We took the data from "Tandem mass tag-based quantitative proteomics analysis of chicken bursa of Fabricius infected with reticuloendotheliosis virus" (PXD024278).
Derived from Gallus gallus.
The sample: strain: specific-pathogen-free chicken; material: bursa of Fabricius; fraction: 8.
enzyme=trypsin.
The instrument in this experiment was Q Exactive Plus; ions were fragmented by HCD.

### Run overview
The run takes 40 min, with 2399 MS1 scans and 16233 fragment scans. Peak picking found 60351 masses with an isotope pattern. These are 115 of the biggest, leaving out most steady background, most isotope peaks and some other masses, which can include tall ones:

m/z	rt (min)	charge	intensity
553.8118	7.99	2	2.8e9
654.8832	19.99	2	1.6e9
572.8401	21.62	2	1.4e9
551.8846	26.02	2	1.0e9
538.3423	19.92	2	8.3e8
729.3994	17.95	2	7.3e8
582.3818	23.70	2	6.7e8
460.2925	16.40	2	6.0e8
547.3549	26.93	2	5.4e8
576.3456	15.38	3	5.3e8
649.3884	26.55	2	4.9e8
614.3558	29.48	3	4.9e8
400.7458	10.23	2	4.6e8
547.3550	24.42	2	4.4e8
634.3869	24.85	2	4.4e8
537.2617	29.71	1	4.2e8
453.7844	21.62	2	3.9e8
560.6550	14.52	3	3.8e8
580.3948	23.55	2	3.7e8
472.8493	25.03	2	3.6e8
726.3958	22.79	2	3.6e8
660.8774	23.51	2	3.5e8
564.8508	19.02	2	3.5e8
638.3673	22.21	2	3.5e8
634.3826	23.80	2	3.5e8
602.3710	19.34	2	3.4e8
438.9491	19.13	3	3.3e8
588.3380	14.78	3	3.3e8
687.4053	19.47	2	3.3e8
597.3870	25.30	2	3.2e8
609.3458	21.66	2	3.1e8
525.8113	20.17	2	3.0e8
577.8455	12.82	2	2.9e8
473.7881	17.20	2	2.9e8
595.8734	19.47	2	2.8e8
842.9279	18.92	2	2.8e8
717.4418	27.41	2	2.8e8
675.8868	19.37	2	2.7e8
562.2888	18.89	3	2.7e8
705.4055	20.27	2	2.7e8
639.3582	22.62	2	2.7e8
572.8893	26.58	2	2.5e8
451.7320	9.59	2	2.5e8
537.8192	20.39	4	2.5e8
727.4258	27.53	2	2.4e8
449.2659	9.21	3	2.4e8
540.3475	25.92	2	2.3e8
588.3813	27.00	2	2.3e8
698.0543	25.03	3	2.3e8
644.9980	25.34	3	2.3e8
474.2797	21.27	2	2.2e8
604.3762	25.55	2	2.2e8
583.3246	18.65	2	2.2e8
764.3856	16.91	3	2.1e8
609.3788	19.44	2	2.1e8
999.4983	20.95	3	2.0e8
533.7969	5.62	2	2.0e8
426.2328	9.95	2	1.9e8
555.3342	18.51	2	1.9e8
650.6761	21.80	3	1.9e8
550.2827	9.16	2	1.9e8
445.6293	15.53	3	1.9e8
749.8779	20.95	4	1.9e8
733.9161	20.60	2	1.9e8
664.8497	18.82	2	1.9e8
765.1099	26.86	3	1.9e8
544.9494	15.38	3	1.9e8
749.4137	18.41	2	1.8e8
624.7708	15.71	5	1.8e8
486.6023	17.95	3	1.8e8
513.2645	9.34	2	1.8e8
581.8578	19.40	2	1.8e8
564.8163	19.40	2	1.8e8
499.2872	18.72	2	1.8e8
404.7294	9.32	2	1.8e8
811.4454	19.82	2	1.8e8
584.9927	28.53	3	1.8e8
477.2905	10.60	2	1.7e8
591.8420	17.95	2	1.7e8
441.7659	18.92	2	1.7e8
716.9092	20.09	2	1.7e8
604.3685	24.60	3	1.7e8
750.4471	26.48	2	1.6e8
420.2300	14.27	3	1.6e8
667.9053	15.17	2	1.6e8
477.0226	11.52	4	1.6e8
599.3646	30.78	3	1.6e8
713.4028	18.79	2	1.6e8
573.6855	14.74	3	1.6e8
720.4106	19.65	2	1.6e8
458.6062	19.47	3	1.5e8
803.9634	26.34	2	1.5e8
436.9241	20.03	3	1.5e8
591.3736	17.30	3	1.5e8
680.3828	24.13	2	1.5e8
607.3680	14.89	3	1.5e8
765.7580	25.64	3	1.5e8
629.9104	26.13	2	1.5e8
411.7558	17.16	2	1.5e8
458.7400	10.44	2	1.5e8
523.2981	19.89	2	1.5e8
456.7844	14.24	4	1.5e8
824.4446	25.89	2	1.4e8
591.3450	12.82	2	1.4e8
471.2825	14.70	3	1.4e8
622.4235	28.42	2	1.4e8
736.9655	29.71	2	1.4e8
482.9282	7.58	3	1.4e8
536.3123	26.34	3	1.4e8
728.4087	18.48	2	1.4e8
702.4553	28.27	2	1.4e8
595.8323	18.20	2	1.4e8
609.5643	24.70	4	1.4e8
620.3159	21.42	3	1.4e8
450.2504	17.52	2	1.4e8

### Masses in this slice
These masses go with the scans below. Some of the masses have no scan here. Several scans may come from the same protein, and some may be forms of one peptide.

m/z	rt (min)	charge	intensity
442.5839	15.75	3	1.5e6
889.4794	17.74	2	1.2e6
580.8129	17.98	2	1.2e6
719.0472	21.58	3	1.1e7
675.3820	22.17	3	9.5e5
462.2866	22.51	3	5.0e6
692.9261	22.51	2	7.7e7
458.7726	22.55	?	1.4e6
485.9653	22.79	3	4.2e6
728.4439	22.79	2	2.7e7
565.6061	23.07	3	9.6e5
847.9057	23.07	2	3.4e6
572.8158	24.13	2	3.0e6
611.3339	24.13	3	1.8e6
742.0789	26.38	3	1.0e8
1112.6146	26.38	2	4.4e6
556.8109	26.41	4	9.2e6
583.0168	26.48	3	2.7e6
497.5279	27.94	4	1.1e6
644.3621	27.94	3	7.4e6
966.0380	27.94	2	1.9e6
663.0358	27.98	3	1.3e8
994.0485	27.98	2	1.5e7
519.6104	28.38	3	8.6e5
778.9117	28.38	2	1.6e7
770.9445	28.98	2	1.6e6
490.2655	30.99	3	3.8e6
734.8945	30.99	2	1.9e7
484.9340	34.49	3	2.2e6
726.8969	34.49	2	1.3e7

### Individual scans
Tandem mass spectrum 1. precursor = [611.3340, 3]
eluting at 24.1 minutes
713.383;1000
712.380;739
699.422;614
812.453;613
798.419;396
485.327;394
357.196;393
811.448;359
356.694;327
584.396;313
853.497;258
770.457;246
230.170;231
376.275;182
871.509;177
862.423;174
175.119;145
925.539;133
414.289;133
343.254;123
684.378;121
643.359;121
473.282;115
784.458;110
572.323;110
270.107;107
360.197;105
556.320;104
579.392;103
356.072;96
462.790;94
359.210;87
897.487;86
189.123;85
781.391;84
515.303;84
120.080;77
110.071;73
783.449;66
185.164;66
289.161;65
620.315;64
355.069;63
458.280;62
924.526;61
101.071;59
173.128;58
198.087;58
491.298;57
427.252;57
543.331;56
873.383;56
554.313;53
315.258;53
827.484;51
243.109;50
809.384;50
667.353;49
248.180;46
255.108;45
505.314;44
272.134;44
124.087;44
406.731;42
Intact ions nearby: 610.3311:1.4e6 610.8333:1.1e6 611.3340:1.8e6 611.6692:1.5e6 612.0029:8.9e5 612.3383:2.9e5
Interpreted peaks: 101.071 is Imm-Q | 175.119 is y1+ | 230.170 is cleaved tag | 272.134 is y2-NH3+ | 289.161 is y2+ | 315.258 is a1+ | 343.254 is b1+ | 360.197 is y3+ | 414.289 is b2+ | 473.282 is y4+ | 485.327 is b3+ | 556.320 is y5-CH4SO+ | 584.396 is b4+ | 620.315 is y5+ | 684.378 is y6-CH4SO+ | 699.422 is b5+ | 770.457 is b6+ | 798.419 is y7-CH4SO+ | 853.497 is b7-H2O+ | 862.423 is y7+ | 871.509 is b7+ | 897.487 is y8-CH4SO+
Interpretation: [+229.1629]-LAAVDATVNQM[+15.9949]LANR [almost certain, 99%]
From: Protein disulfide-isomerase A6 (PDIA6, A0A8V0XGH4)

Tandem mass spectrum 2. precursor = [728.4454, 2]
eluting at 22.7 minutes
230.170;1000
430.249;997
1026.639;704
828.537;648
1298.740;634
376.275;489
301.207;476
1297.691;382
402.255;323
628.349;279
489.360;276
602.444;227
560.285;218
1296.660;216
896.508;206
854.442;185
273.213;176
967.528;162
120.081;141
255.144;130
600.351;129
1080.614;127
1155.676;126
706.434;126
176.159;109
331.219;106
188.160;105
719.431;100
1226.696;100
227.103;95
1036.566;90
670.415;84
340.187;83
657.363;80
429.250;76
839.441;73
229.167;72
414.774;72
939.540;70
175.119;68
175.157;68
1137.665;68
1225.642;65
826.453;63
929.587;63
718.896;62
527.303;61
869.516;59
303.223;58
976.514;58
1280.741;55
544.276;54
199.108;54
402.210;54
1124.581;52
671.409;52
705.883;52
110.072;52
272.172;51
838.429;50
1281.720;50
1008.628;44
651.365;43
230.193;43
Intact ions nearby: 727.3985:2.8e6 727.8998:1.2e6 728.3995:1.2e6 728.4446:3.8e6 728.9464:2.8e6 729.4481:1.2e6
Interpreted peaks: 199.108 is int PT | 227.103 is int EP | 230.170 is cleaved tag | 273.213 is a1+ | 301.207 is b1+ | 340.187 is int PEI | 376.275 is y1+ | 402.255 is a2+ | 414.774 is y5++ | 430.249 is b2+ | 489.360 is y2+ | 527.303 is b3+ | 600.351 is a4+ | 602.444 is y3+ | 628.349 is b4+ | 651.365 is int PTPEIL | 719.431 is prec-H2O++ | 826.453 is a6+ | 828.537 is y5+ | 854.442 is b6+ | 929.587 is y6+ | 967.528 is b7+ | 1008.628 is y7-H2O+ | 1026.639 is y7+ | 1080.614 is b8+ | 1137.665 is y8-H2O+ | 1155.676 is y8+
Interpretation: [+229.1629]-AEPTPEILK[+229.1629] [almost certain, 99%]
From: Cathepsin D (CTSD, Q05744)

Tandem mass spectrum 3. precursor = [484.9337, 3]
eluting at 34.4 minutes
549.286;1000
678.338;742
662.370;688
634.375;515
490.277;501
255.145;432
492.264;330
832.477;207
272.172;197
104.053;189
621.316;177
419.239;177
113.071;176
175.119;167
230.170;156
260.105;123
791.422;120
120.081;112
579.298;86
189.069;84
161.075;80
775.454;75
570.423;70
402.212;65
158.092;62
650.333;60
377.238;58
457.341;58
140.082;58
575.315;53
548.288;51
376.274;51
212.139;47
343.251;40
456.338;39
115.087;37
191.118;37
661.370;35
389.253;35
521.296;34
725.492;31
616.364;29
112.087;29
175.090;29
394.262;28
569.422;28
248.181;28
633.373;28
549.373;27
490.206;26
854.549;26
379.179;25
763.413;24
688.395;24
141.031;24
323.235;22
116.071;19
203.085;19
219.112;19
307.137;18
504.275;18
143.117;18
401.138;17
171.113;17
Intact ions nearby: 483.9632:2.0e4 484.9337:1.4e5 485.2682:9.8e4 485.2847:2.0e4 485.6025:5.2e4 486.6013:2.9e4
Interpreted peaks: 104.053 is Imm-M | 112.087 is Imm-R-NH3 | 120.081 is Imm-F | 143.117 is int GI-CO | 158.092 is y1-NH3+ | 161.075 is int GM-CO | 171.113 is int GI | 175.090 is int MA-CO | 175.119 is y1+ | 189.069 is int GM | 191.118 is int AF-CO | 203.085 is int MA | 219.112 is int AF | 230.170 is cleaved tag | 255.145 is y2-NH3+ | 260.105 is int GMA | 272.172 is y2+ | 377.238 is b1+ | 402.212 is y3-NH3+ | 419.239 is y3+ | 490.277 is y4+ | 492.264 is b2+ | 521.296 is a3+ | 549.286 is b3+ | 621.316 is y5+ | 634.375 is a4+ | 662.370 is b4+ | 678.338 is y6+ | 775.454 is b5+ | 791.422 is y7+ | 832.477 is b6+
Interpretation: [+229.1629]-FDGILGMAFPR [almost certain, 99%]
From: Cathepsin D (CTSD, Q05744)

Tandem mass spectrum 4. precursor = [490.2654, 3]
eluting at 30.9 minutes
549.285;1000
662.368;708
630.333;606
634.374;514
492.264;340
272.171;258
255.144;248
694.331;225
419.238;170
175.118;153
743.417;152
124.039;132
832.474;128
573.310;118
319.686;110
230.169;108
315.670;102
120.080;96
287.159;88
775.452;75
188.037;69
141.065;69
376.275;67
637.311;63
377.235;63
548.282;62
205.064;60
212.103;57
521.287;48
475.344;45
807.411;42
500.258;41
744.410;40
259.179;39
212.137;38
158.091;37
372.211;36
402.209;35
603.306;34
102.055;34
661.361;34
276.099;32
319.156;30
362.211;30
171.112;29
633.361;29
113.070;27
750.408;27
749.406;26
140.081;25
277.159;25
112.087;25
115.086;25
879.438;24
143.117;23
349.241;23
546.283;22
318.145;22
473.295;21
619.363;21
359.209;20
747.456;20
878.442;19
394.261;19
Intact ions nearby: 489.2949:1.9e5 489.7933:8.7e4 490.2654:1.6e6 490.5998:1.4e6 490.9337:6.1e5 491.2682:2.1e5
Relative to scan 3, this peptide measures about 16.00 Da heavier. The peaks in common include scan 3's b2+, b3+, b4+, b5+, b6+, y1+, y2+ and y3+. Moved by the same mass: scan 3's y5+ to 637.311, y6+ to 694.331, y7+ to 807.411.
Interpreted peaks: 112.087 is Imm-R-NH3 | 120.080 is Imm-F | 143.117 is int GI-CO | 158.091 is y1-NH3+ | 171.112 is int GI | 175.118 is y1+ | 205.064 is int GM[+15.9949] | 230.169 is cleaved tag | 255.144 is y2-NH3+ | 272.171 is y2+ | 276.099 is int GM[+15.9949]A | 287.159 is y5-CH4SO++ | 318.145 is int LGM[+15.9949] | 319.156 is y5++ | 349.241 is a1+ | 377.235 is b1+ | 402.209 is y3-NH3+ | 419.238 is y3+ | 492.264 is b2+ | 521.287 is a3+ | 549.285 is b3+ | 573.310 is y5-CH4SO+ | 630.333 is y6-CH4SO+ | 634.374 is a4+ | 637.311 is y5+ | 662.368 is b4+ | 694.331 is y6+ | 743.417 is y7-CH4SO+ | 747.456 is a5+ | 775.452 is b5+ | 807.411 is y7+ | 832.474 is b6+
Interpretation: [+229.1629]-FDGILGM[+15.9949]AFPR [almost certain, 99%]
From: Cathepsin D (CTSD, Q05744)

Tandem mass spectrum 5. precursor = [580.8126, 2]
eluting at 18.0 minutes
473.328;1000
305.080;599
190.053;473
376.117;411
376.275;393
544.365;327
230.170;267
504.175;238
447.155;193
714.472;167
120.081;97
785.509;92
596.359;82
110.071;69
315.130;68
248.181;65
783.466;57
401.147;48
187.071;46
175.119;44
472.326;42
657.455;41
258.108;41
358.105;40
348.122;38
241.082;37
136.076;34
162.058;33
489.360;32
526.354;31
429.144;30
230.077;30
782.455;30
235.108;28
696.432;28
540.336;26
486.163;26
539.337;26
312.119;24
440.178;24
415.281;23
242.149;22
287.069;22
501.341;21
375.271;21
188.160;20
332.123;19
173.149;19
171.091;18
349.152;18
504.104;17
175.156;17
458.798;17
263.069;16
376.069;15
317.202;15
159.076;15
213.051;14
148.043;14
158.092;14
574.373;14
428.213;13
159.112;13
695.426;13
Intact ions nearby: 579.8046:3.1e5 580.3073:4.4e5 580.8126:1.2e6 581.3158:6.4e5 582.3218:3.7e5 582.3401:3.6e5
Interpreted peaks: 159.076 is int DA-CO | 162.058 is a1+ | 187.071 is int DA | 190.053 is b1+ | 230.170 is cleaved tag | 241.082 is b2-CH4SO+ | 242.149 is int AGL | 258.108 is int DAA | 287.069 is b2-H2O+ | 305.080 is b2+ | 312.119 is b3-CH4SO+ | 315.130 is int DAAG | 348.122 is a3+ | 358.105 is b3-H2O+ | 376.117 is b3+ | 376.275 is y1+ | 429.144 is b4-H2O+ | 440.178 is b5-CH4SO+ | 447.155 is b4+ | 473.328 is y2+ | 486.163 is b5-H2O+ | 504.175 is b5+ | 526.354 is y3-H2O+ | 544.365 is y3+ | 657.455 is y4+ | 714.472 is y5+ | 785.509 is y6+
Interpretation: [+42.0106]-M[+15.9949]DAAGLAPK[+229.1629] [almost certain, 99%]
From: Protein YIF1 (YIF1B, A0A8V0Y7E2)

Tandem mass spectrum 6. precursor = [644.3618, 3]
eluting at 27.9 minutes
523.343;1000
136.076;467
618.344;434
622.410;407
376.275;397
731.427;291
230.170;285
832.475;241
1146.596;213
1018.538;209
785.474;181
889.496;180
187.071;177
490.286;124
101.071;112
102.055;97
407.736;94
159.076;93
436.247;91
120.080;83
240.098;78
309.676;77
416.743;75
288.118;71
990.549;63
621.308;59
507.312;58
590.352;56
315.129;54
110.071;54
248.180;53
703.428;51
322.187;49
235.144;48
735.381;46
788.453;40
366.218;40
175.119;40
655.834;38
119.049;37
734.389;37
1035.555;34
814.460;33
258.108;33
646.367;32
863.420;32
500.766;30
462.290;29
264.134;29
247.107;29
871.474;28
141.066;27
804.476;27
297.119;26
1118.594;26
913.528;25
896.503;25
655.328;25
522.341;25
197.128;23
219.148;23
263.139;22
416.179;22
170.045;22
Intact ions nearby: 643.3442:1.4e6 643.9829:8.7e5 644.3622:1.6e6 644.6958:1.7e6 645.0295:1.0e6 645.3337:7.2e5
Interpreted peaks: 101.071 is Imm-Q | 102.055 is Imm-E | 120.080 is Imm-F | 136.076 is Imm-Y | 141.066 is int TG-H2O | 159.076 is int TG | 187.071 is int GE | 230.170 is cleaved tag | 235.144 is int YV-CO | 240.098 is int EQ-H2O | 258.108 is int EQ | 263.139 is int YV | 288.118 is int TGE | 297.119 is int GEQ-H2O | 315.129 is int GEQ | 376.275 is y1+ | 416.179 is int TGEQ | 462.290 is a2+ | 490.286 is b2+ | 523.343 is y2+ | 590.352 is a3+ | 618.344 is b3+ | 622.410 is y3+ | 703.428 is a4+ | 731.427 is b4+ | 785.474 is y4+ | 804.476 is a5+ | 814.460 is b5-H2O+ | 832.475 is b5+ | 889.496 is b6+ | 896.503 is y5-NH3+ | 913.528 is y5+ | 990.549 is a7+ | 1018.538 is b7+ | 1118.594 is a8+ | 1146.596 is b8+
Interpretation: [+229.1629]-PYQLTGEQYVFK[+229.1629] [almost certain, 99%]
From: Cathepsin D (CTSD, Q05744)

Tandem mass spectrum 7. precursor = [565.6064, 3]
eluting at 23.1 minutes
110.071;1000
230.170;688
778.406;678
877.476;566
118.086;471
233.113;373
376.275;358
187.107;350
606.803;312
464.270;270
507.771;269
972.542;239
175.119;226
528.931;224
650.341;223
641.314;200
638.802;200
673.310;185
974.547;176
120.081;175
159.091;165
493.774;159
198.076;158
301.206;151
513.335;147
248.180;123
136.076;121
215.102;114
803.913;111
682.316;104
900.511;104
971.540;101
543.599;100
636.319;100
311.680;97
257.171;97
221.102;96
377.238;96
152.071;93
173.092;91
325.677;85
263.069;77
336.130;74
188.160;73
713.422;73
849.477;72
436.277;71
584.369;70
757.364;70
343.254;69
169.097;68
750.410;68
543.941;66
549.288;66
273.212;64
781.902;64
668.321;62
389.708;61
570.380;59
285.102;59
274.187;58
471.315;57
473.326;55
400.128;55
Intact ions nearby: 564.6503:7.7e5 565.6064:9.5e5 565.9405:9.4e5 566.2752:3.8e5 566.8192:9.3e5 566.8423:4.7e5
Interpreted peaks: 110.071 is Imm-H | 118.086 is y1+ | 136.076 is Imm-Y | 159.091 is Imm-W | 169.097 is int SV-H2O | 187.107 is int SV | 215.102 is y2-H2O+ | 230.170 is cleaved tag | 233.113 is y2+ | 263.069 is int M[+15.9949]D | 273.212 is a1+ | 285.102 is int HM[+15.9949] | 301.206 is b1+ | 400.128 is int HM[+15.9949]D | 436.277 is a2+ | 464.270 is b2+ | 507.771 is b6++ | 638.802 is b8++ | 673.310 is b9-H2O++ | 682.316 is b9++ | 750.410 is a4+ | 778.406 is b4+ | 849.477 is a5+ | 877.476 is b5+
Interpretation: [+229.1629]-AYWQVHM[+15.9949]DSVDV [almost certain, 99%]
From: Cathepsin D (CTSD, Q05744)

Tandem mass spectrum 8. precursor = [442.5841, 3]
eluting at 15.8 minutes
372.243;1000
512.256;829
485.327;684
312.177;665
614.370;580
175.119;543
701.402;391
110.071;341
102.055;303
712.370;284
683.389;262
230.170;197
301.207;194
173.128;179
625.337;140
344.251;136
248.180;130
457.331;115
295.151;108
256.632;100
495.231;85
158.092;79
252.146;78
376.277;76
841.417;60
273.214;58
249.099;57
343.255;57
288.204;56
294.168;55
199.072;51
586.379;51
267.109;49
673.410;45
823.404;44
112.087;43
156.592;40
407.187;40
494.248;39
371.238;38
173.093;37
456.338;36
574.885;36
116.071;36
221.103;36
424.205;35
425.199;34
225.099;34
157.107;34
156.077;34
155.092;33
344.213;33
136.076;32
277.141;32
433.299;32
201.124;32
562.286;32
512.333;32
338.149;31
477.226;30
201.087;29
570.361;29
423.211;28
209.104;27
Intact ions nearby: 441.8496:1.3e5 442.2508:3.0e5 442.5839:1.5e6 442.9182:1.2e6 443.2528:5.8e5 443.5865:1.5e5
Interpreted peaks: 102.055 is Imm-E | 110.071 is Imm-H | 112.087 is Imm-R-NH3 | 156.592 is y2++ | 157.107 is y1-H2O+ | 158.092 is y1-NH3+ | 173.093 is int AE-CO | 173.128 is int SI-CO | 175.119 is y1+ | 201.087 is int AE | 201.124 is int SI | 230.170 is cleaved tag | 249.099 is int EH-H2O | 256.632 is y4++ | 267.109 is int EH | 273.214 is a1+ | 294.168 is y2-H2O+ | 295.151 is y2-NH3+ | 301.207 is b1+ | 312.177 is y2+ | 344.251 is a2+ | 372.243 is b2+ | 423.211 is y3-H2O+ | 457.331 is a3+ | 485.327 is b3+ | 494.248 is y4-H2O+ | 495.231 is y4-NH3+ | 512.256 is y4+ | 586.379 is a4+ | 614.370 is b4+ | 625.337 is y5+ | 673.410 is a5+ | 683.389 is b5-H2O+ | 701.402 is b5+ | 712.370 is y6+ | 823.404 is y7-H2O+ | 841.417 is y7+
Interpretation: [+229.1629]-AAIESIAEHR [almost certain, 99%]
From: Trichohyalin-plectin-homology domain-containing protein (CCDC173L, A0A8V0ZXE7)

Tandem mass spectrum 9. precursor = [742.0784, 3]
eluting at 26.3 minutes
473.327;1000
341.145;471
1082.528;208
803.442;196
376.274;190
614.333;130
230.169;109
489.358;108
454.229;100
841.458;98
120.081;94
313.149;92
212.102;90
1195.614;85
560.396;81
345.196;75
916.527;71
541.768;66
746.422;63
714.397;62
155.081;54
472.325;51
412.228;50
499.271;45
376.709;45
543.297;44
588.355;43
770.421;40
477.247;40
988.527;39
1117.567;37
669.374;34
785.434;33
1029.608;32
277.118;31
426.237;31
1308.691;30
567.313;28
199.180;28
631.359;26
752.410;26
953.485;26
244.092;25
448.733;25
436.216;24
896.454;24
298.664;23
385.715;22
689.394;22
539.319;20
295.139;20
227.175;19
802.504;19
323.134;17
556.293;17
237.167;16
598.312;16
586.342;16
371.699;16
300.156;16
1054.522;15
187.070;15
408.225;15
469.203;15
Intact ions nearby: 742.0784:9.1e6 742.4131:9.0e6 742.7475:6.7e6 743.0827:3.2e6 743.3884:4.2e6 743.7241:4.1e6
Interpreted peaks: 155.081 is int PG | 187.070 is int GE | 199.180 is int LL-CO | 212.102 is int PGG | 227.175 is int LL | 230.169 is cleaved tag | 237.167 is y2++ | 244.092 is int GGE | 300.156 is int GEL | 341.145 is int PGGE | 345.196 is b1+ | 376.274 is y1+ | 454.229 is int PGGEL | 473.327 is y2+ | 543.297 is b3+ | 567.313 is int PGGELL | 586.342 is a4+ | 588.355 is y3+ | 614.333 is b4+ | 689.394 is y4+ | 746.422 is y5+ | 785.434 is y6-H2O+ | 803.442 is y6+ | 916.527 is y7+ | 953.485 is b8+ | 1029.608 is y8+ | 1082.528 is b9+ | 1195.614 is b10+ | 1308.691 is b11+
Interpretation: [+229.1629]-DPTAQPGGELLLGGTDPK[+229.1629] [almost certain, 99%]
From: Cathepsin D (CTSD, Q05744)

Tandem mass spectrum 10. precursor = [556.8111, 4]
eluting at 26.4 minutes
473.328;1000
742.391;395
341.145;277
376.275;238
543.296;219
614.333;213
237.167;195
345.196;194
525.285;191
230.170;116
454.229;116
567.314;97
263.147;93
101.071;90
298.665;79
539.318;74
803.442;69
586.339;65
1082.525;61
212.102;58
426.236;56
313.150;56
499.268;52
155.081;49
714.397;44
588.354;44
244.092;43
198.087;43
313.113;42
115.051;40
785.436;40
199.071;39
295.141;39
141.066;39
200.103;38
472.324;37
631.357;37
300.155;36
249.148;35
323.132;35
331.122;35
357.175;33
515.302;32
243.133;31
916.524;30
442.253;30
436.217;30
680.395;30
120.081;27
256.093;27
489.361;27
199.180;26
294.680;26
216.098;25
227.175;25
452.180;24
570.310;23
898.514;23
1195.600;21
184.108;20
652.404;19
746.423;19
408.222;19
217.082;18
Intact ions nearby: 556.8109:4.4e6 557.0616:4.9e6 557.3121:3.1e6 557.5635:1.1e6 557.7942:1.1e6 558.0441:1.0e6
The same neutral mass as scan 9, in a different charge state and at about the same time. The peaks in common include that scan's b9+, y1+, y2+, y2++, y3+, y5+, y6+ and y7+.
Interpreted peaks: 101.071 is Imm-Q | 115.051 is int GG | 155.081 is int PG | 198.087 is int GGT-H2O | 199.071 is int TD-H2O | 199.180 is int LL-CO | 200.103 is int AQ | 212.102 is int PGG | 216.098 is int GGT | 217.082 is int TD | 227.175 is int LL | 230.170 is cleaved tag | 237.167 is y2++ | 243.133 is int EL | 244.092 is int GGE | 294.680 is y3++ | 300.155 is int GEL | 331.122 is int GGTD | 341.145 is int PGGE | 345.196 is b1+ | 357.175 is int GGEL | 376.275 is y1+ | 442.253 is b2+ | 454.229 is int PGGEL | 473.328 is y2+ | 525.285 is b3-H2O+ | 543.296 is b3+ | 567.314 is int PGGELL | 586.339 is a4+ | 588.354 is y3+ | 614.333 is b4+ | 714.397 is a5+ | 742.391 is b5+ | 746.423 is y5+ | 785.436 is y6-H2O+ | 803.442 is y6+ | 898.514 is y7-H2O+ | 916.524 is y7+ | 1082.525 is b9+
Interpretation: [+229.1629]-DPTAQPGGELLLGGTDPK[+229.1629] [almost certain, 99%]
From: Cathepsin D (CTSD, Q05744)

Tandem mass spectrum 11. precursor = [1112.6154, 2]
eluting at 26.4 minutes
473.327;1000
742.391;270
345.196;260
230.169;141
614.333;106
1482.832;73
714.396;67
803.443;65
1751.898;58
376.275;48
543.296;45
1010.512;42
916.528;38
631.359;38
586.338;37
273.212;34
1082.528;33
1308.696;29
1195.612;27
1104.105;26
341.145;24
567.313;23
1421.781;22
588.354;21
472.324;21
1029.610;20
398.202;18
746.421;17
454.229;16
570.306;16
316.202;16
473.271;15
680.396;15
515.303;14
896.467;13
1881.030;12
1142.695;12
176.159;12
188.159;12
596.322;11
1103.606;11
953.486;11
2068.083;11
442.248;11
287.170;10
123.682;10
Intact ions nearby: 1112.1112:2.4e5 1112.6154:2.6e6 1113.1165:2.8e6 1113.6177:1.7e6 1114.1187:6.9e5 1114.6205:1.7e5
Same neutral mass as scan 10, at another charge and at about the same time. The peaks in common include scan 10's b5+, b9+, y1+, y2+, y3+, y5+, y6+ and y7+.
Interpreted peaks: 230.169 is cleaved tag | 341.145 is int PGGE | 345.196 is b1+ | 376.275 is y1+ | 398.202 is int PTAQ | 442.248 is b2+ | 454.229 is int PGGEL | 473.327 is y2+ | 515.303 is a3+ | 543.296 is b3+ | 567.313 is int PGGELL | 586.338 is a4+ | 588.354 is y3+ | 596.322 is b4-H2O+ | 614.333 is b4+ | 714.396 is a5+ | 742.391 is b5+ | 746.421 is y5+ | 803.443 is y6+ | 896.467 is b7+ | 916.528 is y7+ | 953.486 is b8+ | 1029.610 is y8+ | 1082.528 is b9+ | 1103.606 is prec-H2O++ | 1104.105 is prec-NH3++ | 1142.695 is y9+ | 1195.612 is b10+ | 1308.696 is b11+ | 1421.781 is b12+ | 1482.832 is y13+ | 1751.898 is b16+
Interpretation: [+229.1629]-DPTAQPGGELLLGGTDPK[+229.1629] [almost certain, 99%]
From: Cathepsin D (CTSD, Q05744)

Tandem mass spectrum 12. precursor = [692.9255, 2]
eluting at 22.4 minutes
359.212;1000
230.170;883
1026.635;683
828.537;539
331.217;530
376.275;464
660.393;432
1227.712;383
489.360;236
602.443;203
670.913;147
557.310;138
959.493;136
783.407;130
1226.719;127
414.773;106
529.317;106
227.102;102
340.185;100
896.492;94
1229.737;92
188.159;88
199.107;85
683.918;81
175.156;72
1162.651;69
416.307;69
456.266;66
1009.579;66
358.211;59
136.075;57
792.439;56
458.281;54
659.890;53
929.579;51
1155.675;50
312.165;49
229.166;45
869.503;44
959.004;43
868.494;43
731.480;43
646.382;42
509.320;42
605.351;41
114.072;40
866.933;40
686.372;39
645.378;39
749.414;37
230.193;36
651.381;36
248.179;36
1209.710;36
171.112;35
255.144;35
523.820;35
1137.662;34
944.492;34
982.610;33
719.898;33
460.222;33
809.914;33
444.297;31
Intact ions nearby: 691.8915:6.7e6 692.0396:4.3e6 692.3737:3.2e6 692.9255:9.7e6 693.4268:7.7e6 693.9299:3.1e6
Relative to scan 2, this peptide measures about 71.04 Da lighter. Shared peaks include that scan's y1+, y2+, y3+, y5+, y5++, y6+ and y7+. Shifted by that mass: that scan's b2+ to 359.212 (b1+ here), b3+ to 456.266 (b2+ here), b4+ to 557.310 (b3+ here), b6+ to 783.407 (b5+ here), b7+ to 896.492 (b6+ here).
Interpreted peaks: 171.112 is int PT-CO | 199.107 is int PT | 227.102 is int PE | 230.170 is cleaved tag | 331.217 is a1+ | 340.185 is int PEI | 359.212 is b1+ | 376.275 is y1+ | 414.773 is y5++ | 456.266 is b2+ | 489.360 is y2+ | 529.317 is a3+ | 557.310 is b3+ | 602.443 is y3+ | 683.918 is prec-H2O++ | 731.480 is y4+ | 783.407 is b5+ | 828.537 is y5+ | 868.494 is a6+ | 869.503 is a6+ 13C | 896.492 is b6+ | 929.579 is y6+ | 1009.579 is b7+ | 1026.635 is y7+
Interpretation: [+229.1629]-EPTPEILK[+229.1629] [almost certain, 99%]
From: Cathepsin D (CTSD, Q05744)

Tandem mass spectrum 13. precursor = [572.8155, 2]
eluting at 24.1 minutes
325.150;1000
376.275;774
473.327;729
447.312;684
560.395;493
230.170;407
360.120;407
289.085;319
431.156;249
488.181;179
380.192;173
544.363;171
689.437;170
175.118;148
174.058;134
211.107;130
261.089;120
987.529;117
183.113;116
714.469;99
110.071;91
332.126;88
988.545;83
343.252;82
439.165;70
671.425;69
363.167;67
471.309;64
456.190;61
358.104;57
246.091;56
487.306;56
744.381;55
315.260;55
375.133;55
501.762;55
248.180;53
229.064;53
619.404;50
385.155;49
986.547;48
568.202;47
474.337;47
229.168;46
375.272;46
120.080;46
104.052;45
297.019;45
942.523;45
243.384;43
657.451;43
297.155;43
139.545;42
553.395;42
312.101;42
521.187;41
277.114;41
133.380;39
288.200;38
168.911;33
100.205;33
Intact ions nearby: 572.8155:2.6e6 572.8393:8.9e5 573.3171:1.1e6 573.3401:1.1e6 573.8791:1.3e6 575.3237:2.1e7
Compared with scan 5, the neutral mass is about 15.99 Da lighter. Recurring here: scan 5's y1+, y2+, y3+, y4+ and y5+. Moved by the same mass: that scan's b1+ to 174.058, b2+ to 289.085, b3+ to 360.120, b4+ to 431.156, b5+ to 488.181.
Interpreted peaks: 104.052 is Imm-M | 174.058 is b1+ | 230.170 is cleaved tag | 261.089 is a2+ | 289.085 is b2+ | 332.126 is a3+ | 360.120 is b3+ | 376.275 is y1+ | 431.156 is b4+ | 473.327 is y2+ | 488.181 is b5+ | 544.363 is y3+ | 657.451 is y4+ | 714.469 is y5+
Interpretation: [+42.0106]-MDAAGLAPK[+229.1629] [almost certain, 99%]
From: Protein YIF1 (YIF1B, A0A8V0Y7E2)

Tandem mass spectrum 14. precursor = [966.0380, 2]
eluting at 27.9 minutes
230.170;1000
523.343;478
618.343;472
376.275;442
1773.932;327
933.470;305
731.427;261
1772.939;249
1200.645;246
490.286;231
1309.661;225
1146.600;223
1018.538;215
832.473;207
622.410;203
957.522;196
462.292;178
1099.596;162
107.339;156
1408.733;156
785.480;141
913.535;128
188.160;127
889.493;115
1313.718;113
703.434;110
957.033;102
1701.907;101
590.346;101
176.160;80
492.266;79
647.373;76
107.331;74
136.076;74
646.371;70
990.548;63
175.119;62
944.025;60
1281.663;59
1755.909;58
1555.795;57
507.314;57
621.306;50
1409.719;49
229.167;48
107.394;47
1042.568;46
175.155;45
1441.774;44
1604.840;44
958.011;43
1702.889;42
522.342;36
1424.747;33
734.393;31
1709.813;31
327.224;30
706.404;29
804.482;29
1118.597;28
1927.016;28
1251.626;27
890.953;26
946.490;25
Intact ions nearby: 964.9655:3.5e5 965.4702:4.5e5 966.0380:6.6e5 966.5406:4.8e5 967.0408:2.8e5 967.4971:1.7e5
Same neutral mass as scan 6, in a different charge state and at about the same time. The peaks in common include scan 6's b6+, b7+, b8+, y1+, y2+, y3+, y4+ and y5+.
Interpreted peaks: 136.076 is Imm-Y | 230.170 is cleaved tag | 327.224 is b1+ | 376.275 is y1+ | 462.292 is a2+ | 490.286 is b2+ | 523.343 is y2+ | 590.346 is a3+ | 618.343 is b3+ | 622.410 is y3+ | 703.434 is a4+ | 731.427 is b4+ | 785.480 is y4+ | 804.482 is a5+ | 832.473 is b5+ | 889.493 is b6+ | 913.535 is y5+ | 957.033 is prec-H2O++ | 957.522 is prec-NH3++ | 990.548 is a7+ | 1018.538 is b7+ | 1042.568 is y6+ | 1099.596 is y7+ | 1118.597 is a8+ | 1146.600 is b8+ | 1200.645 is y8+ | 1281.663 is a9+ | 1309.661 is b9+ | 1313.718 is y9+ | 1408.733 is b10+ | 1424.747 is y10-NH3+ | 1441.774 is y10+ | 1555.795 is b11+ | 1604.840 is y11+
Interpretation: [+229.1629]-PYQLTGEQYVFK[+229.1629] [almost certain, 99%]
From: Cathepsin D (CTSD, Q05744)

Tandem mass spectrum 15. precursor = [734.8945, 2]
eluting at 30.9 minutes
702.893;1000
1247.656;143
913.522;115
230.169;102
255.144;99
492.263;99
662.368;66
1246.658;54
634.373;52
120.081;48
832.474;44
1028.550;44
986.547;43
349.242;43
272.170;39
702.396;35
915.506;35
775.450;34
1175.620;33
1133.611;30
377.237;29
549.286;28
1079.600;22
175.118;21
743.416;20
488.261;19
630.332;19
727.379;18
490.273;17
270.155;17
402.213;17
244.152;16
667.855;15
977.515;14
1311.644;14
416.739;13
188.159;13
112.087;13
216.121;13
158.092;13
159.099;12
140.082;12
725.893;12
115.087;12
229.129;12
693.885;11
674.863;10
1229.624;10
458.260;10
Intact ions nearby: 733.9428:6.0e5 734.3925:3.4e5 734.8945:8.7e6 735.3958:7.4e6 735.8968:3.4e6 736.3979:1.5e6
The same neutral mass as scan 4, in a different charge state and at about the same time. The peaks in common include that scan's b1+, b2+, b3+, b4+, b5+, b6+, y1+ and y2+.
Interpreted peaks: 112.087 is Imm-R-NH3 | 120.081 is Imm-F | 158.092 is y1-NH3+ | 175.118 is y1+ | 230.169 is cleaved tag | 255.144 is y2-NH3+ | 272.170 is y2+ | 349.242 is a1+ | 377.237 is b1+ | 402.213 is y3-NH3+ | 490.273 is y4+ | 492.263 is b2+ | 549.286 is b3+ | 630.332 is y6-CH4SO+ | 634.373 is a4+ | 662.368 is b4+ | 702.893 is prec-CH4SO++ | 743.416 is y7-CH4SO+ | 775.450 is b5+ | 832.474 is b6+ | 913.522 is y9-CH4SO+ | 915.506 is b7-CH4SO+ | 977.515 is y9+ | 986.547 is b8-CH4SO+ | 1028.550 is y10-CH4SO+ | 1133.611 is b9-CH4SO+
Interpretation: [+229.1629]-FDGILGM[+15.9949]AFPR [almost certain, 99%]
From: Cathepsin D (CTSD, Q05744)

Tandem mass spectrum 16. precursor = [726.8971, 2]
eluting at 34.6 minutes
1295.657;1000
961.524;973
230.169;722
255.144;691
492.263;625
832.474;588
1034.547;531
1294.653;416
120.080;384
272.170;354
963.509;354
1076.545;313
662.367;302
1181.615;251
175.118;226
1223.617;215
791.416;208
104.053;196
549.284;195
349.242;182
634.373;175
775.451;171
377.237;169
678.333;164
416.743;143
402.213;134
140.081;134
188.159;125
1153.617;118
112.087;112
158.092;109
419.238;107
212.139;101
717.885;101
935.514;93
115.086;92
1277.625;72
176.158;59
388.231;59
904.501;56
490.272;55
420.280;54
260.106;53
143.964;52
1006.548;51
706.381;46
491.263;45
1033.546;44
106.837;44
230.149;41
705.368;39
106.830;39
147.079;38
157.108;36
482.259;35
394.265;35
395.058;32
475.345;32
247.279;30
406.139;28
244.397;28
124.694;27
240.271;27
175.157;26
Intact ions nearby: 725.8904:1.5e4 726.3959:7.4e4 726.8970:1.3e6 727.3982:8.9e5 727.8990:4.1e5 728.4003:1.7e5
The same neutral mass as scan 3, in a different charge state and at about the same time. The peaks in common include that scan's b5+, b6+, y1+, y2+, y3+, y4+, y6+ and y7+.
Interpreted peaks: 104.053 is Imm-M | 112.087 is Imm-R-NH3 | 120.080 is Imm-F | 157.108 is y1-H2O+ | 158.092 is y1-NH3+ | 175.118 is y1+ | 230.169 is cleaved tag | 255.144 is y2-NH3+ | 260.106 is int GMA | 272.170 is y2+ | 349.242 is a1+ | 377.237 is b1+ | 402.213 is y3-NH3+ | 419.238 is y3+ | 490.272 is y4+ | 492.263 is b2+ | 549.284 is b3+ | 634.373 is a4+ | 662.367 is b4+ | 678.333 is y6+ | 717.885 is prec-H2O++ | 775.451 is b5+ | 791.416 is y7+ | 832.474 is b6+ | 904.501 is y8+ | 935.514 is a7+ | 961.524 is y9+ | 963.509 is b7+ | 1006.548 is a8+ | 1034.547 is b8+ | 1076.545 is y10+ | 1153.617 is a9+ | 1181.615 is b9+
Interpretation: [+229.1629]-FDGILGMAFPR [almost certain, 99%]
From: Cathepsin D (CTSD, Q05744)

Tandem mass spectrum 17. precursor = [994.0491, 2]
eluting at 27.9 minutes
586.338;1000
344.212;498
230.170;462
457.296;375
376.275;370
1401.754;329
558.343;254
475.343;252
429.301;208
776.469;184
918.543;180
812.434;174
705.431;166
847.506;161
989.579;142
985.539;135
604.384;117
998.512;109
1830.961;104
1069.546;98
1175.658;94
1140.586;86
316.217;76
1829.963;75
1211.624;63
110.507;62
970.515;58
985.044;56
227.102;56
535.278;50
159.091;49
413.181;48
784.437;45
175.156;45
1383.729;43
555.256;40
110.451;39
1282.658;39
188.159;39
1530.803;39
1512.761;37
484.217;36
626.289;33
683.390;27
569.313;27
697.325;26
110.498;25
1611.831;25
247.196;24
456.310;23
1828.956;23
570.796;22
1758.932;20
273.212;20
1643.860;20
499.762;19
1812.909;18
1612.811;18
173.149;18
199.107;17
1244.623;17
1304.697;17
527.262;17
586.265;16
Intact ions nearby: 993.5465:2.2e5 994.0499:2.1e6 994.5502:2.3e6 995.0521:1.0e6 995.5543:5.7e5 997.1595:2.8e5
Interpreted peaks: 159.091 is Imm-W | 199.107 is int EP-CO | 227.102 is int EP | 230.170 is cleaved tag | 316.217 is a1+ | 344.212 is b1+ | 376.275 is y1+ | 413.181 is int PEW | 429.301 is a2+ | 457.296 is b2+ | 475.343 is y2+ | 484.217 is int PEWA | 555.256 is int PEWAA | 558.343 is a3+ | 569.313 is b3-NH3+ | 586.338 is b3+ | 604.384 is y3+ | 626.289 is int PEWAAA | 683.390 is b4+ | 705.431 is y4+ | 776.469 is y5+ | 784.437 is a5+ | 812.434 is b5+ | 847.506 is y6+ | 918.543 is y7+ | 970.515 is a6+ | 985.044 is prec-H2O++ | 985.539 is prec-NH3++ | 989.579 is y8+ | 998.512 is b6+ | 1069.546 is b7+ | 1140.586 is b8+ | 1175.658 is y9+ | 1211.624 is b9+ | 1282.658 is b10+ | 1304.697 is y10+ | 1401.754 is y11+ | 1512.761 is b12+ | 1530.803 is y12+
Interpretation: [+229.1629]-NLEPEWAAAATEVK[+229.1629] [almost certain, 99%]
From: Protein disulfide-isomerase A6 (PDIA6, A0A8V0XGH4)

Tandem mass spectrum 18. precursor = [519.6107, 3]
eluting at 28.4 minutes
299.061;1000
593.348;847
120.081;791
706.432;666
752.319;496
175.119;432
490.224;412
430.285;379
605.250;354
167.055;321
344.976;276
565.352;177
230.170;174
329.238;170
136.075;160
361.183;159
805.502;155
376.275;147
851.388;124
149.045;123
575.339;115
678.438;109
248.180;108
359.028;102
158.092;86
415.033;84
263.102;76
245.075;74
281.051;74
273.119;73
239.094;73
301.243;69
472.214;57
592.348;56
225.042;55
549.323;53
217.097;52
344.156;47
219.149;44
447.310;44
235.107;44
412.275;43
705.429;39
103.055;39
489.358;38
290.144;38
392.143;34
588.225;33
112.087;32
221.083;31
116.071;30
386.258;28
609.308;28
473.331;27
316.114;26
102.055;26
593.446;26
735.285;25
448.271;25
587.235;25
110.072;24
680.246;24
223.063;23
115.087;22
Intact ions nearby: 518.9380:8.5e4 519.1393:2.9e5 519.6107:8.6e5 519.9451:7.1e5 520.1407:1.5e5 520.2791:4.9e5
Interpreted peaks: 102.055 is Imm-E | 112.087 is Imm-R-NH3 | 120.081 is Imm-F | 136.075 is Imm-Y | 158.092 is y1-NH3+ | 175.119 is y1+ | 230.170 is cleaved tag | 235.107 is int FD-CO | 245.075 is int DE | 263.102 is int FD | 273.119 is y2-NH3+ | 290.144 is y2+ | 301.243 is a1+ | 316.114 is int DEA | 329.238 is b1+ | 344.156 is y3-NH3+ | 361.183 is y3+ | 392.143 is int FDE | 412.275 is b2-H2O+ | 430.285 is b2+ | 472.214 is y4-H2O+ | 490.224 is y4+ | 565.352 is a3+ | 575.339 is b3-H2O+ | 587.235 is y5-H2O+ | 588.225 is y5-NH3+ | 593.348 is b3+ | 605.250 is y5+ | 678.438 is a4+ | 706.432 is b4+ | 752.319 is y6+ | 805.502 is b5+ | 851.388 is y7+
Interpretation: [+229.1629]-VTYLVFDEADR [almost certain, 99%]
From: ATP-dependent RNA helicase DDX42 (DDX42, Q5F485)

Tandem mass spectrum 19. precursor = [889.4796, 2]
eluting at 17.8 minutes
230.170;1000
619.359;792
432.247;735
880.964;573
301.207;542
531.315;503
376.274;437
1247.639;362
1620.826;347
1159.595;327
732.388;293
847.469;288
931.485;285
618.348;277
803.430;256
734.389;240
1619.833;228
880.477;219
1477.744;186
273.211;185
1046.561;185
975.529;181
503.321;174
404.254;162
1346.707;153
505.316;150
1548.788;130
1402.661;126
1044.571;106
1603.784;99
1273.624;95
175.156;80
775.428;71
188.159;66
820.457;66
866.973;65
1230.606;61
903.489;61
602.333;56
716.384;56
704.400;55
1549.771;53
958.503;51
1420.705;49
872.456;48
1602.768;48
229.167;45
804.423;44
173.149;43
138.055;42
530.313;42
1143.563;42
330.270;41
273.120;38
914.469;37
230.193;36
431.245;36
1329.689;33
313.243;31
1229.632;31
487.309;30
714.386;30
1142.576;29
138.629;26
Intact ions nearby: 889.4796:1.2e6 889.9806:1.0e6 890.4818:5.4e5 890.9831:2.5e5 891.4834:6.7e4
Interpreted peaks: 230.170 is cleaved tag | 273.120 is int SNA | 273.211 is a1+ | 301.207 is b1+ | 376.274 is y1+ | 404.254 is a2+ | 432.247 is b2+ | 487.309 is y2-H2O+ | 503.321 is a3+ | 505.316 is y2+ | 531.315 is b3+ | 602.333 is y3-NH3+ | 618.348 is b4+ | 619.359 is y3+ | 732.388 is b5+ | 734.389 is y4+ | 775.428 is a6+ | 803.430 is b6+ | 847.469 is y5+ | 880.477 is prec-H2O++ | 880.964 is prec-NH3++ | 903.489 is a7+ | 931.485 is b7+ | 958.503 is y6-NH3+ | 975.529 is y6+ | 1044.571 is b8+ | 1046.561 is y7+ | 1142.576 is b9-NH3+ | 1159.595 is b9+ | 1229.632 is y9-H2O+ | 1230.606 is y9-NH3+ | 1247.639 is y9+ | 1329.689 is y10-NH3+ | 1346.707 is y10+ | 1477.744 is y11+
Interpretation: [+229.1629]-AMVSNAQLDNEK[+229.1629] [almost certain, 99%]
From: LRR binding FLII interacting protein 1 (LRRFIP1, A0A8V0YDF0)

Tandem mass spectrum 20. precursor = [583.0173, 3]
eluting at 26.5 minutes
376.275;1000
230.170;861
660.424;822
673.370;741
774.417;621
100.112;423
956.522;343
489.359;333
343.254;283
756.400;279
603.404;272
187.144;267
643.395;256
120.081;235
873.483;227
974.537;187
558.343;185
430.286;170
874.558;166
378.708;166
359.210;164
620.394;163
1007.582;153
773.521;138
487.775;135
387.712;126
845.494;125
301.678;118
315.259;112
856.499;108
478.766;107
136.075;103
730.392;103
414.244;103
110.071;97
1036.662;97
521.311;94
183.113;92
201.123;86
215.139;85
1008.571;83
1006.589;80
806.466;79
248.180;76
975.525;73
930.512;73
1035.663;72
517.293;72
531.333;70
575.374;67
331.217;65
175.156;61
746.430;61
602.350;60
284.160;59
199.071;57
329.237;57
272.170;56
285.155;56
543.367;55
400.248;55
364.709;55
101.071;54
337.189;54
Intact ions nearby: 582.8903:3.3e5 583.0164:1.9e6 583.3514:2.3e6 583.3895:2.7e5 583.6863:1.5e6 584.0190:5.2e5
Interpreted peaks: 101.071 is Imm-Q | 183.113 is int TV-H2O | 187.144 is int TL-CO | 201.123 is int TV | 215.139 is int TL | 230.170 is cleaved tag | 285.155 is int LGN | 315.259 is a1+ | 343.254 is b1+ | 376.275 is y1+ | 430.286 is b2+ | 489.359 is y2+ | 558.343 is b3+ | 603.404 is y3+ | 643.395 is y4-NH3+ | 660.424 is y4+ | 673.370 is b4+ | 756.400 is b5-H2O+ | 774.417 is b5+ | 845.494 is a6+ | 873.483 is b6+ | 874.558 is y6+ | 956.522 is b7-H2O+ | 974.537 is b7+
Interpretation: [+229.1629]-LSQDTVTLGNLK[+229.1629] [almost certain, 99%]
From: Cathepsin D (CTSD, Q05744)

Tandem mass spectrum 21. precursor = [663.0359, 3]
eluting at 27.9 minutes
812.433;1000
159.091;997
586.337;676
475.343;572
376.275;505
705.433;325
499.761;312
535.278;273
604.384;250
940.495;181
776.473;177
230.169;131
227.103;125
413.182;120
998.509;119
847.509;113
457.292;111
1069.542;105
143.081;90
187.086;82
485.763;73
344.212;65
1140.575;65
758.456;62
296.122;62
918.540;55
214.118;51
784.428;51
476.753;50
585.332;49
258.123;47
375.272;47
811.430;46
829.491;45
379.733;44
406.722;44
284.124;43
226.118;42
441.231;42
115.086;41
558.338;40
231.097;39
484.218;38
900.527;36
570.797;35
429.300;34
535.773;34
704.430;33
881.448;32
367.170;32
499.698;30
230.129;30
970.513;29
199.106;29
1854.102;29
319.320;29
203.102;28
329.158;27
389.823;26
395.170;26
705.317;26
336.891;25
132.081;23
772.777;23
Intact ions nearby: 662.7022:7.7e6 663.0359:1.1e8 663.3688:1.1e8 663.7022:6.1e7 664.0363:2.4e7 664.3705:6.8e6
The same neutral mass as scan 17, at another charge and at about the same time. The peaks in common include that scan's b8+, y1+, y2+, y3+, y4+, y5+, y6+ and y7+.
Interpreted peaks: 115.086 is int AA-CO | 143.081 is int AA | 159.091 is Imm-W | 199.106 is int EP-CO | 203.102 is int TE-CO | 214.118 is int AAA | 227.103 is int EP | 230.129 is int WA-CO | 230.169 is cleaved tag | 231.097 is int TE | 258.123 is int WA | 329.158 is int WAA | 344.212 is b1+ | 376.275 is y1+ | 379.733 is y5-H2O++ | 395.170 is int PEW-H2O | 413.182 is int PEW | 429.300 is a2+ | 457.292 is b2+ | 475.343 is y2+ | 484.218 is int PEWA | 558.338 is a3+ | 586.337 is b3+ | 604.384 is y3+ | 705.433 is y4+ | 758.456 is y5-H2O+ | 776.473 is y5+ | 812.433 is b5+ | 829.491 is y6-H2O+ | 847.509 is y6+ | 900.527 is y7-H2O+ | 918.540 is y7+ | 970.513 is a6+ | 998.509 is b6+ | 1069.542 is b7+ | 1140.575 is b8+
Interpretation: [+229.1629]-NLEPEWAAAATEVK[+229.1629] [almost certain, 99%]
From: Protein disulfide-isomerase A6 (PDIA6, A0A8V0XGH4)

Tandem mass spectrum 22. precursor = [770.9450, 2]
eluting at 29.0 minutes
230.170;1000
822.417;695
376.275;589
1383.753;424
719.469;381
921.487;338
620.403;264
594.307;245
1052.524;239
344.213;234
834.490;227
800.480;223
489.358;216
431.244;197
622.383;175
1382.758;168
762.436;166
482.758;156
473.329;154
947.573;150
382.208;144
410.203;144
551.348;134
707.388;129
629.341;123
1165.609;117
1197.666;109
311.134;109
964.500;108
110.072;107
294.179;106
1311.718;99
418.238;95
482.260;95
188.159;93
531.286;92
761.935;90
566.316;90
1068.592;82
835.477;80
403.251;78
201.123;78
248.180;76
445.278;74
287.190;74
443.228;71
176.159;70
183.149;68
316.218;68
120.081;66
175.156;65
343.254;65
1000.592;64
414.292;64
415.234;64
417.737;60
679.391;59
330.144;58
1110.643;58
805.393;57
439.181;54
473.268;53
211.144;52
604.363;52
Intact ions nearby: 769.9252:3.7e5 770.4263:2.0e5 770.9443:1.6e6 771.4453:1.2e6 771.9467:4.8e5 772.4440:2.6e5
Interpreted peaks: 230.170 is cleaved tag | 316.218 is a1+ | 344.213 is b1+ | 376.275 is y1+ | 403.251 is a2+ | 431.244 is b2+ | 489.358 is y2+ | 566.316 is a3+ | 594.307 is b3+ | 620.403 is y3+ | 679.391 is a4+ | 707.388 is b4+ | 719.469 is y4+ | 761.935 is prec-H2O++ | 762.436 is prec-NH3++ | 805.393 is b5-NH3+ | 822.417 is b5+ | 834.490 is y5+ | 921.487 is b6+ | 947.573 is y6+ | 1052.524 is b7+ | 1110.643 is y7+ | 1165.609 is b8+ | 1197.666 is y8+
Interpretation: [+229.1629]-NSYLDVMLK[+229.1629] [almost certain, 99%]
From: Protein disulfide-isomerase A6 (PDIA6, A0A8V0XGH4)

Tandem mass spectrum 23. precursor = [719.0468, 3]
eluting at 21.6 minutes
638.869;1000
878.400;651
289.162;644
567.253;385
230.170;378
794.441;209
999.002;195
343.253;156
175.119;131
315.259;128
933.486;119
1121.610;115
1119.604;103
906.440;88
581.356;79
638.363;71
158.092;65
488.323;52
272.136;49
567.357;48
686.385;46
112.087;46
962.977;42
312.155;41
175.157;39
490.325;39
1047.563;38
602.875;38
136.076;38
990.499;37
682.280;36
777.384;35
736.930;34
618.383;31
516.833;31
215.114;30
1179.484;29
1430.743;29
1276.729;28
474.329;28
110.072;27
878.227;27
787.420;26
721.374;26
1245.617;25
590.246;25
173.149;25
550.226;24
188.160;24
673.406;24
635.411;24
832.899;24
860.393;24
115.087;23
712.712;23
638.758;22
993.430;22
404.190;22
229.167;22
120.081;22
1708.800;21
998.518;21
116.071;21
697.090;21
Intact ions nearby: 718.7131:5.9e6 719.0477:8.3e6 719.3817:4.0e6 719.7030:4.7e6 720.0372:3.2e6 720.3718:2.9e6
Interpreted peaks: 112.087 is Imm-R-NH3 | 120.081 is Imm-F | 136.076 is Imm-Y | 158.092 is y1-NH3+ | 175.119 is y1+ | 215.114 is y2-NH3+ | 230.170 is cleaved tag | 272.136 is y3-NH3+ | 289.162 is y3+ | 312.155 is int DPV | 315.259 is a1+ | 343.253 is b1+ | 404.190 is y4+ | 488.323 is b4++ | 490.325 is b2+ | 516.833 is b5++ | 550.226 is y5-NH3+ | 567.253 is y5+ | 581.356 is b6++ | 590.246 is y11++ | 618.383 is b3+ | 638.869 is b7++ | 682.280 is y6+ | 712.712 is prec-H2O+++ | 736.930 is b9++ | 794.441 is b10++ | 832.899 is y13++ | 860.393 is y8-H2O+ | 878.400 is y8+ | 906.440 is y14++ | 933.486 is b12++ | 990.499 is b14++ | 993.430 is y9+ | 1179.484 is y11+ | 1276.729 is b7+
Interpretation: [+229.1629]-IFQK[+229.1629]GEDPVDYDGGR isolated at M+1 [almost certain, 99%]
From: Protein disulfide-isomerase A6 (PDIA6, A0A8V0XGH4)

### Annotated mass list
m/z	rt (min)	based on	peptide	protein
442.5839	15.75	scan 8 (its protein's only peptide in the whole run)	[+229.1629]-AAIESIAEHR	CCDC173L (rests on one peptide)
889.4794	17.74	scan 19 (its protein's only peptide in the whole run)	[+229.1629]-AMVSNAQLDNEK[+229.1629]	LRRFIP1 (rests on one peptide)
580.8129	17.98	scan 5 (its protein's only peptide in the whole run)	[+42.0106]-M[+15.9949]DAAGLAPK[+229.1629]	YIF1B (rests on one peptide)
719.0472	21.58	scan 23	[+229.1629]-IFQK[+229.1629]GEDPVDYDGGR isolated at M+1	PDIA6
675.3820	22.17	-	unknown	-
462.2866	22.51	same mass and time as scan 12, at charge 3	[+229.1629]-EPTPEILK[+229.1629]	CTSD
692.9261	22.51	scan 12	[+229.1629]-EPTPEILK[+229.1629]	CTSD
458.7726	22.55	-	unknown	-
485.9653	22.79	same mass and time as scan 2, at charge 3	[+229.1629]-AEPTPEILK[+229.1629]	CTSD
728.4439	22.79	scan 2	[+229.1629]-AEPTPEILK[+229.1629]	CTSD
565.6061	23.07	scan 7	[+229.1629]-AYWQVHM[+15.9949]DSVDV	CTSD
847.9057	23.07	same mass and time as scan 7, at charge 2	[+229.1629]-AYWQVHM[+15.9949]DSVDV	CTSD
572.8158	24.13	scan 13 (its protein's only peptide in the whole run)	[+42.0106]-MDAAGLAPK[+229.1629]	YIF1B (rests on one peptide)
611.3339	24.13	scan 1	[+229.1629]-LAAVDATVNQM[+15.9949]LANR	PDIA6
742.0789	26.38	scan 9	[+229.1629]-DPTAQPGGELLLGGTDPK[+229.1629]	CTSD
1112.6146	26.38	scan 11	[+229.1629]-DPTAQPGGELLLGGTDPK[+229.1629]	CTSD
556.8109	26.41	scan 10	[+229.1629]-DPTAQPGGELLLGGTDPK[+229.1629]	CTSD
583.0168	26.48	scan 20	[+229.1629]-LSQDTVTLGNLK[+229.1629]	CTSD
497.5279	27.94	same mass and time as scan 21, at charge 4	[+229.1629]-NLEPEWAAAATEVK[+229.1629]	PDIA6
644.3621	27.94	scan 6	[+229.1629]-PYQLTGEQYVFK[+229.1629]	CTSD
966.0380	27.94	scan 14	[+229.1629]-PYQLTGEQYVFK[+229.1629]	CTSD
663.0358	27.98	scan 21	[+229.1629]-NLEPEWAAAATEVK[+229.1629]	PDIA6
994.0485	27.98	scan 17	[+229.1629]-NLEPEWAAAATEVK[+229.1629]	PDIA6
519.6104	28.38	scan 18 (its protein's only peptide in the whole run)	[+229.1629]-VTYLVFDEADR	DDX42 (rests on one peptide)
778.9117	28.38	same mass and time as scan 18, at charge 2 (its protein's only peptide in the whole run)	[+229.1629]-VTYLVFDEADR	DDX42 (rests on one peptide)
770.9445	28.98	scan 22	[+229.1629]-NSYLDVMLK[+229.1629]	PDIA6
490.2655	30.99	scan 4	[+229.1629]-FDGILGM[+15.9949]AFPR	CTSD
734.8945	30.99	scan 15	[+229.1629]-FDGILGM[+15.9949]AFPR	CTSD
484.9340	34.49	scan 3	[+229.1629]-FDGILGMAFPR	CTSD
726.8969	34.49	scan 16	[+229.1629]-FDGILGMAFPR	CTSD

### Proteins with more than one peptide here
- Scans 1, 17, 21, 22 and 23: 4 peptides of Protein disulfide-isomerase A6 (PDIA6, A0A8V0XGH4). These scans cover residues 201-214, 223-237, 248-262 and 320-328 of its 447 residues.
- Scans 2, 3, 4, 6, 7, 9, 10, 11, 12, 14, 15, 16 and 20: 7 peptides of Cathepsin D (CTSD, Q05744). These scans cover residues 63-71, 150-161, 183-193, 224-241, 256-267 and 334-345 of its 398 residues.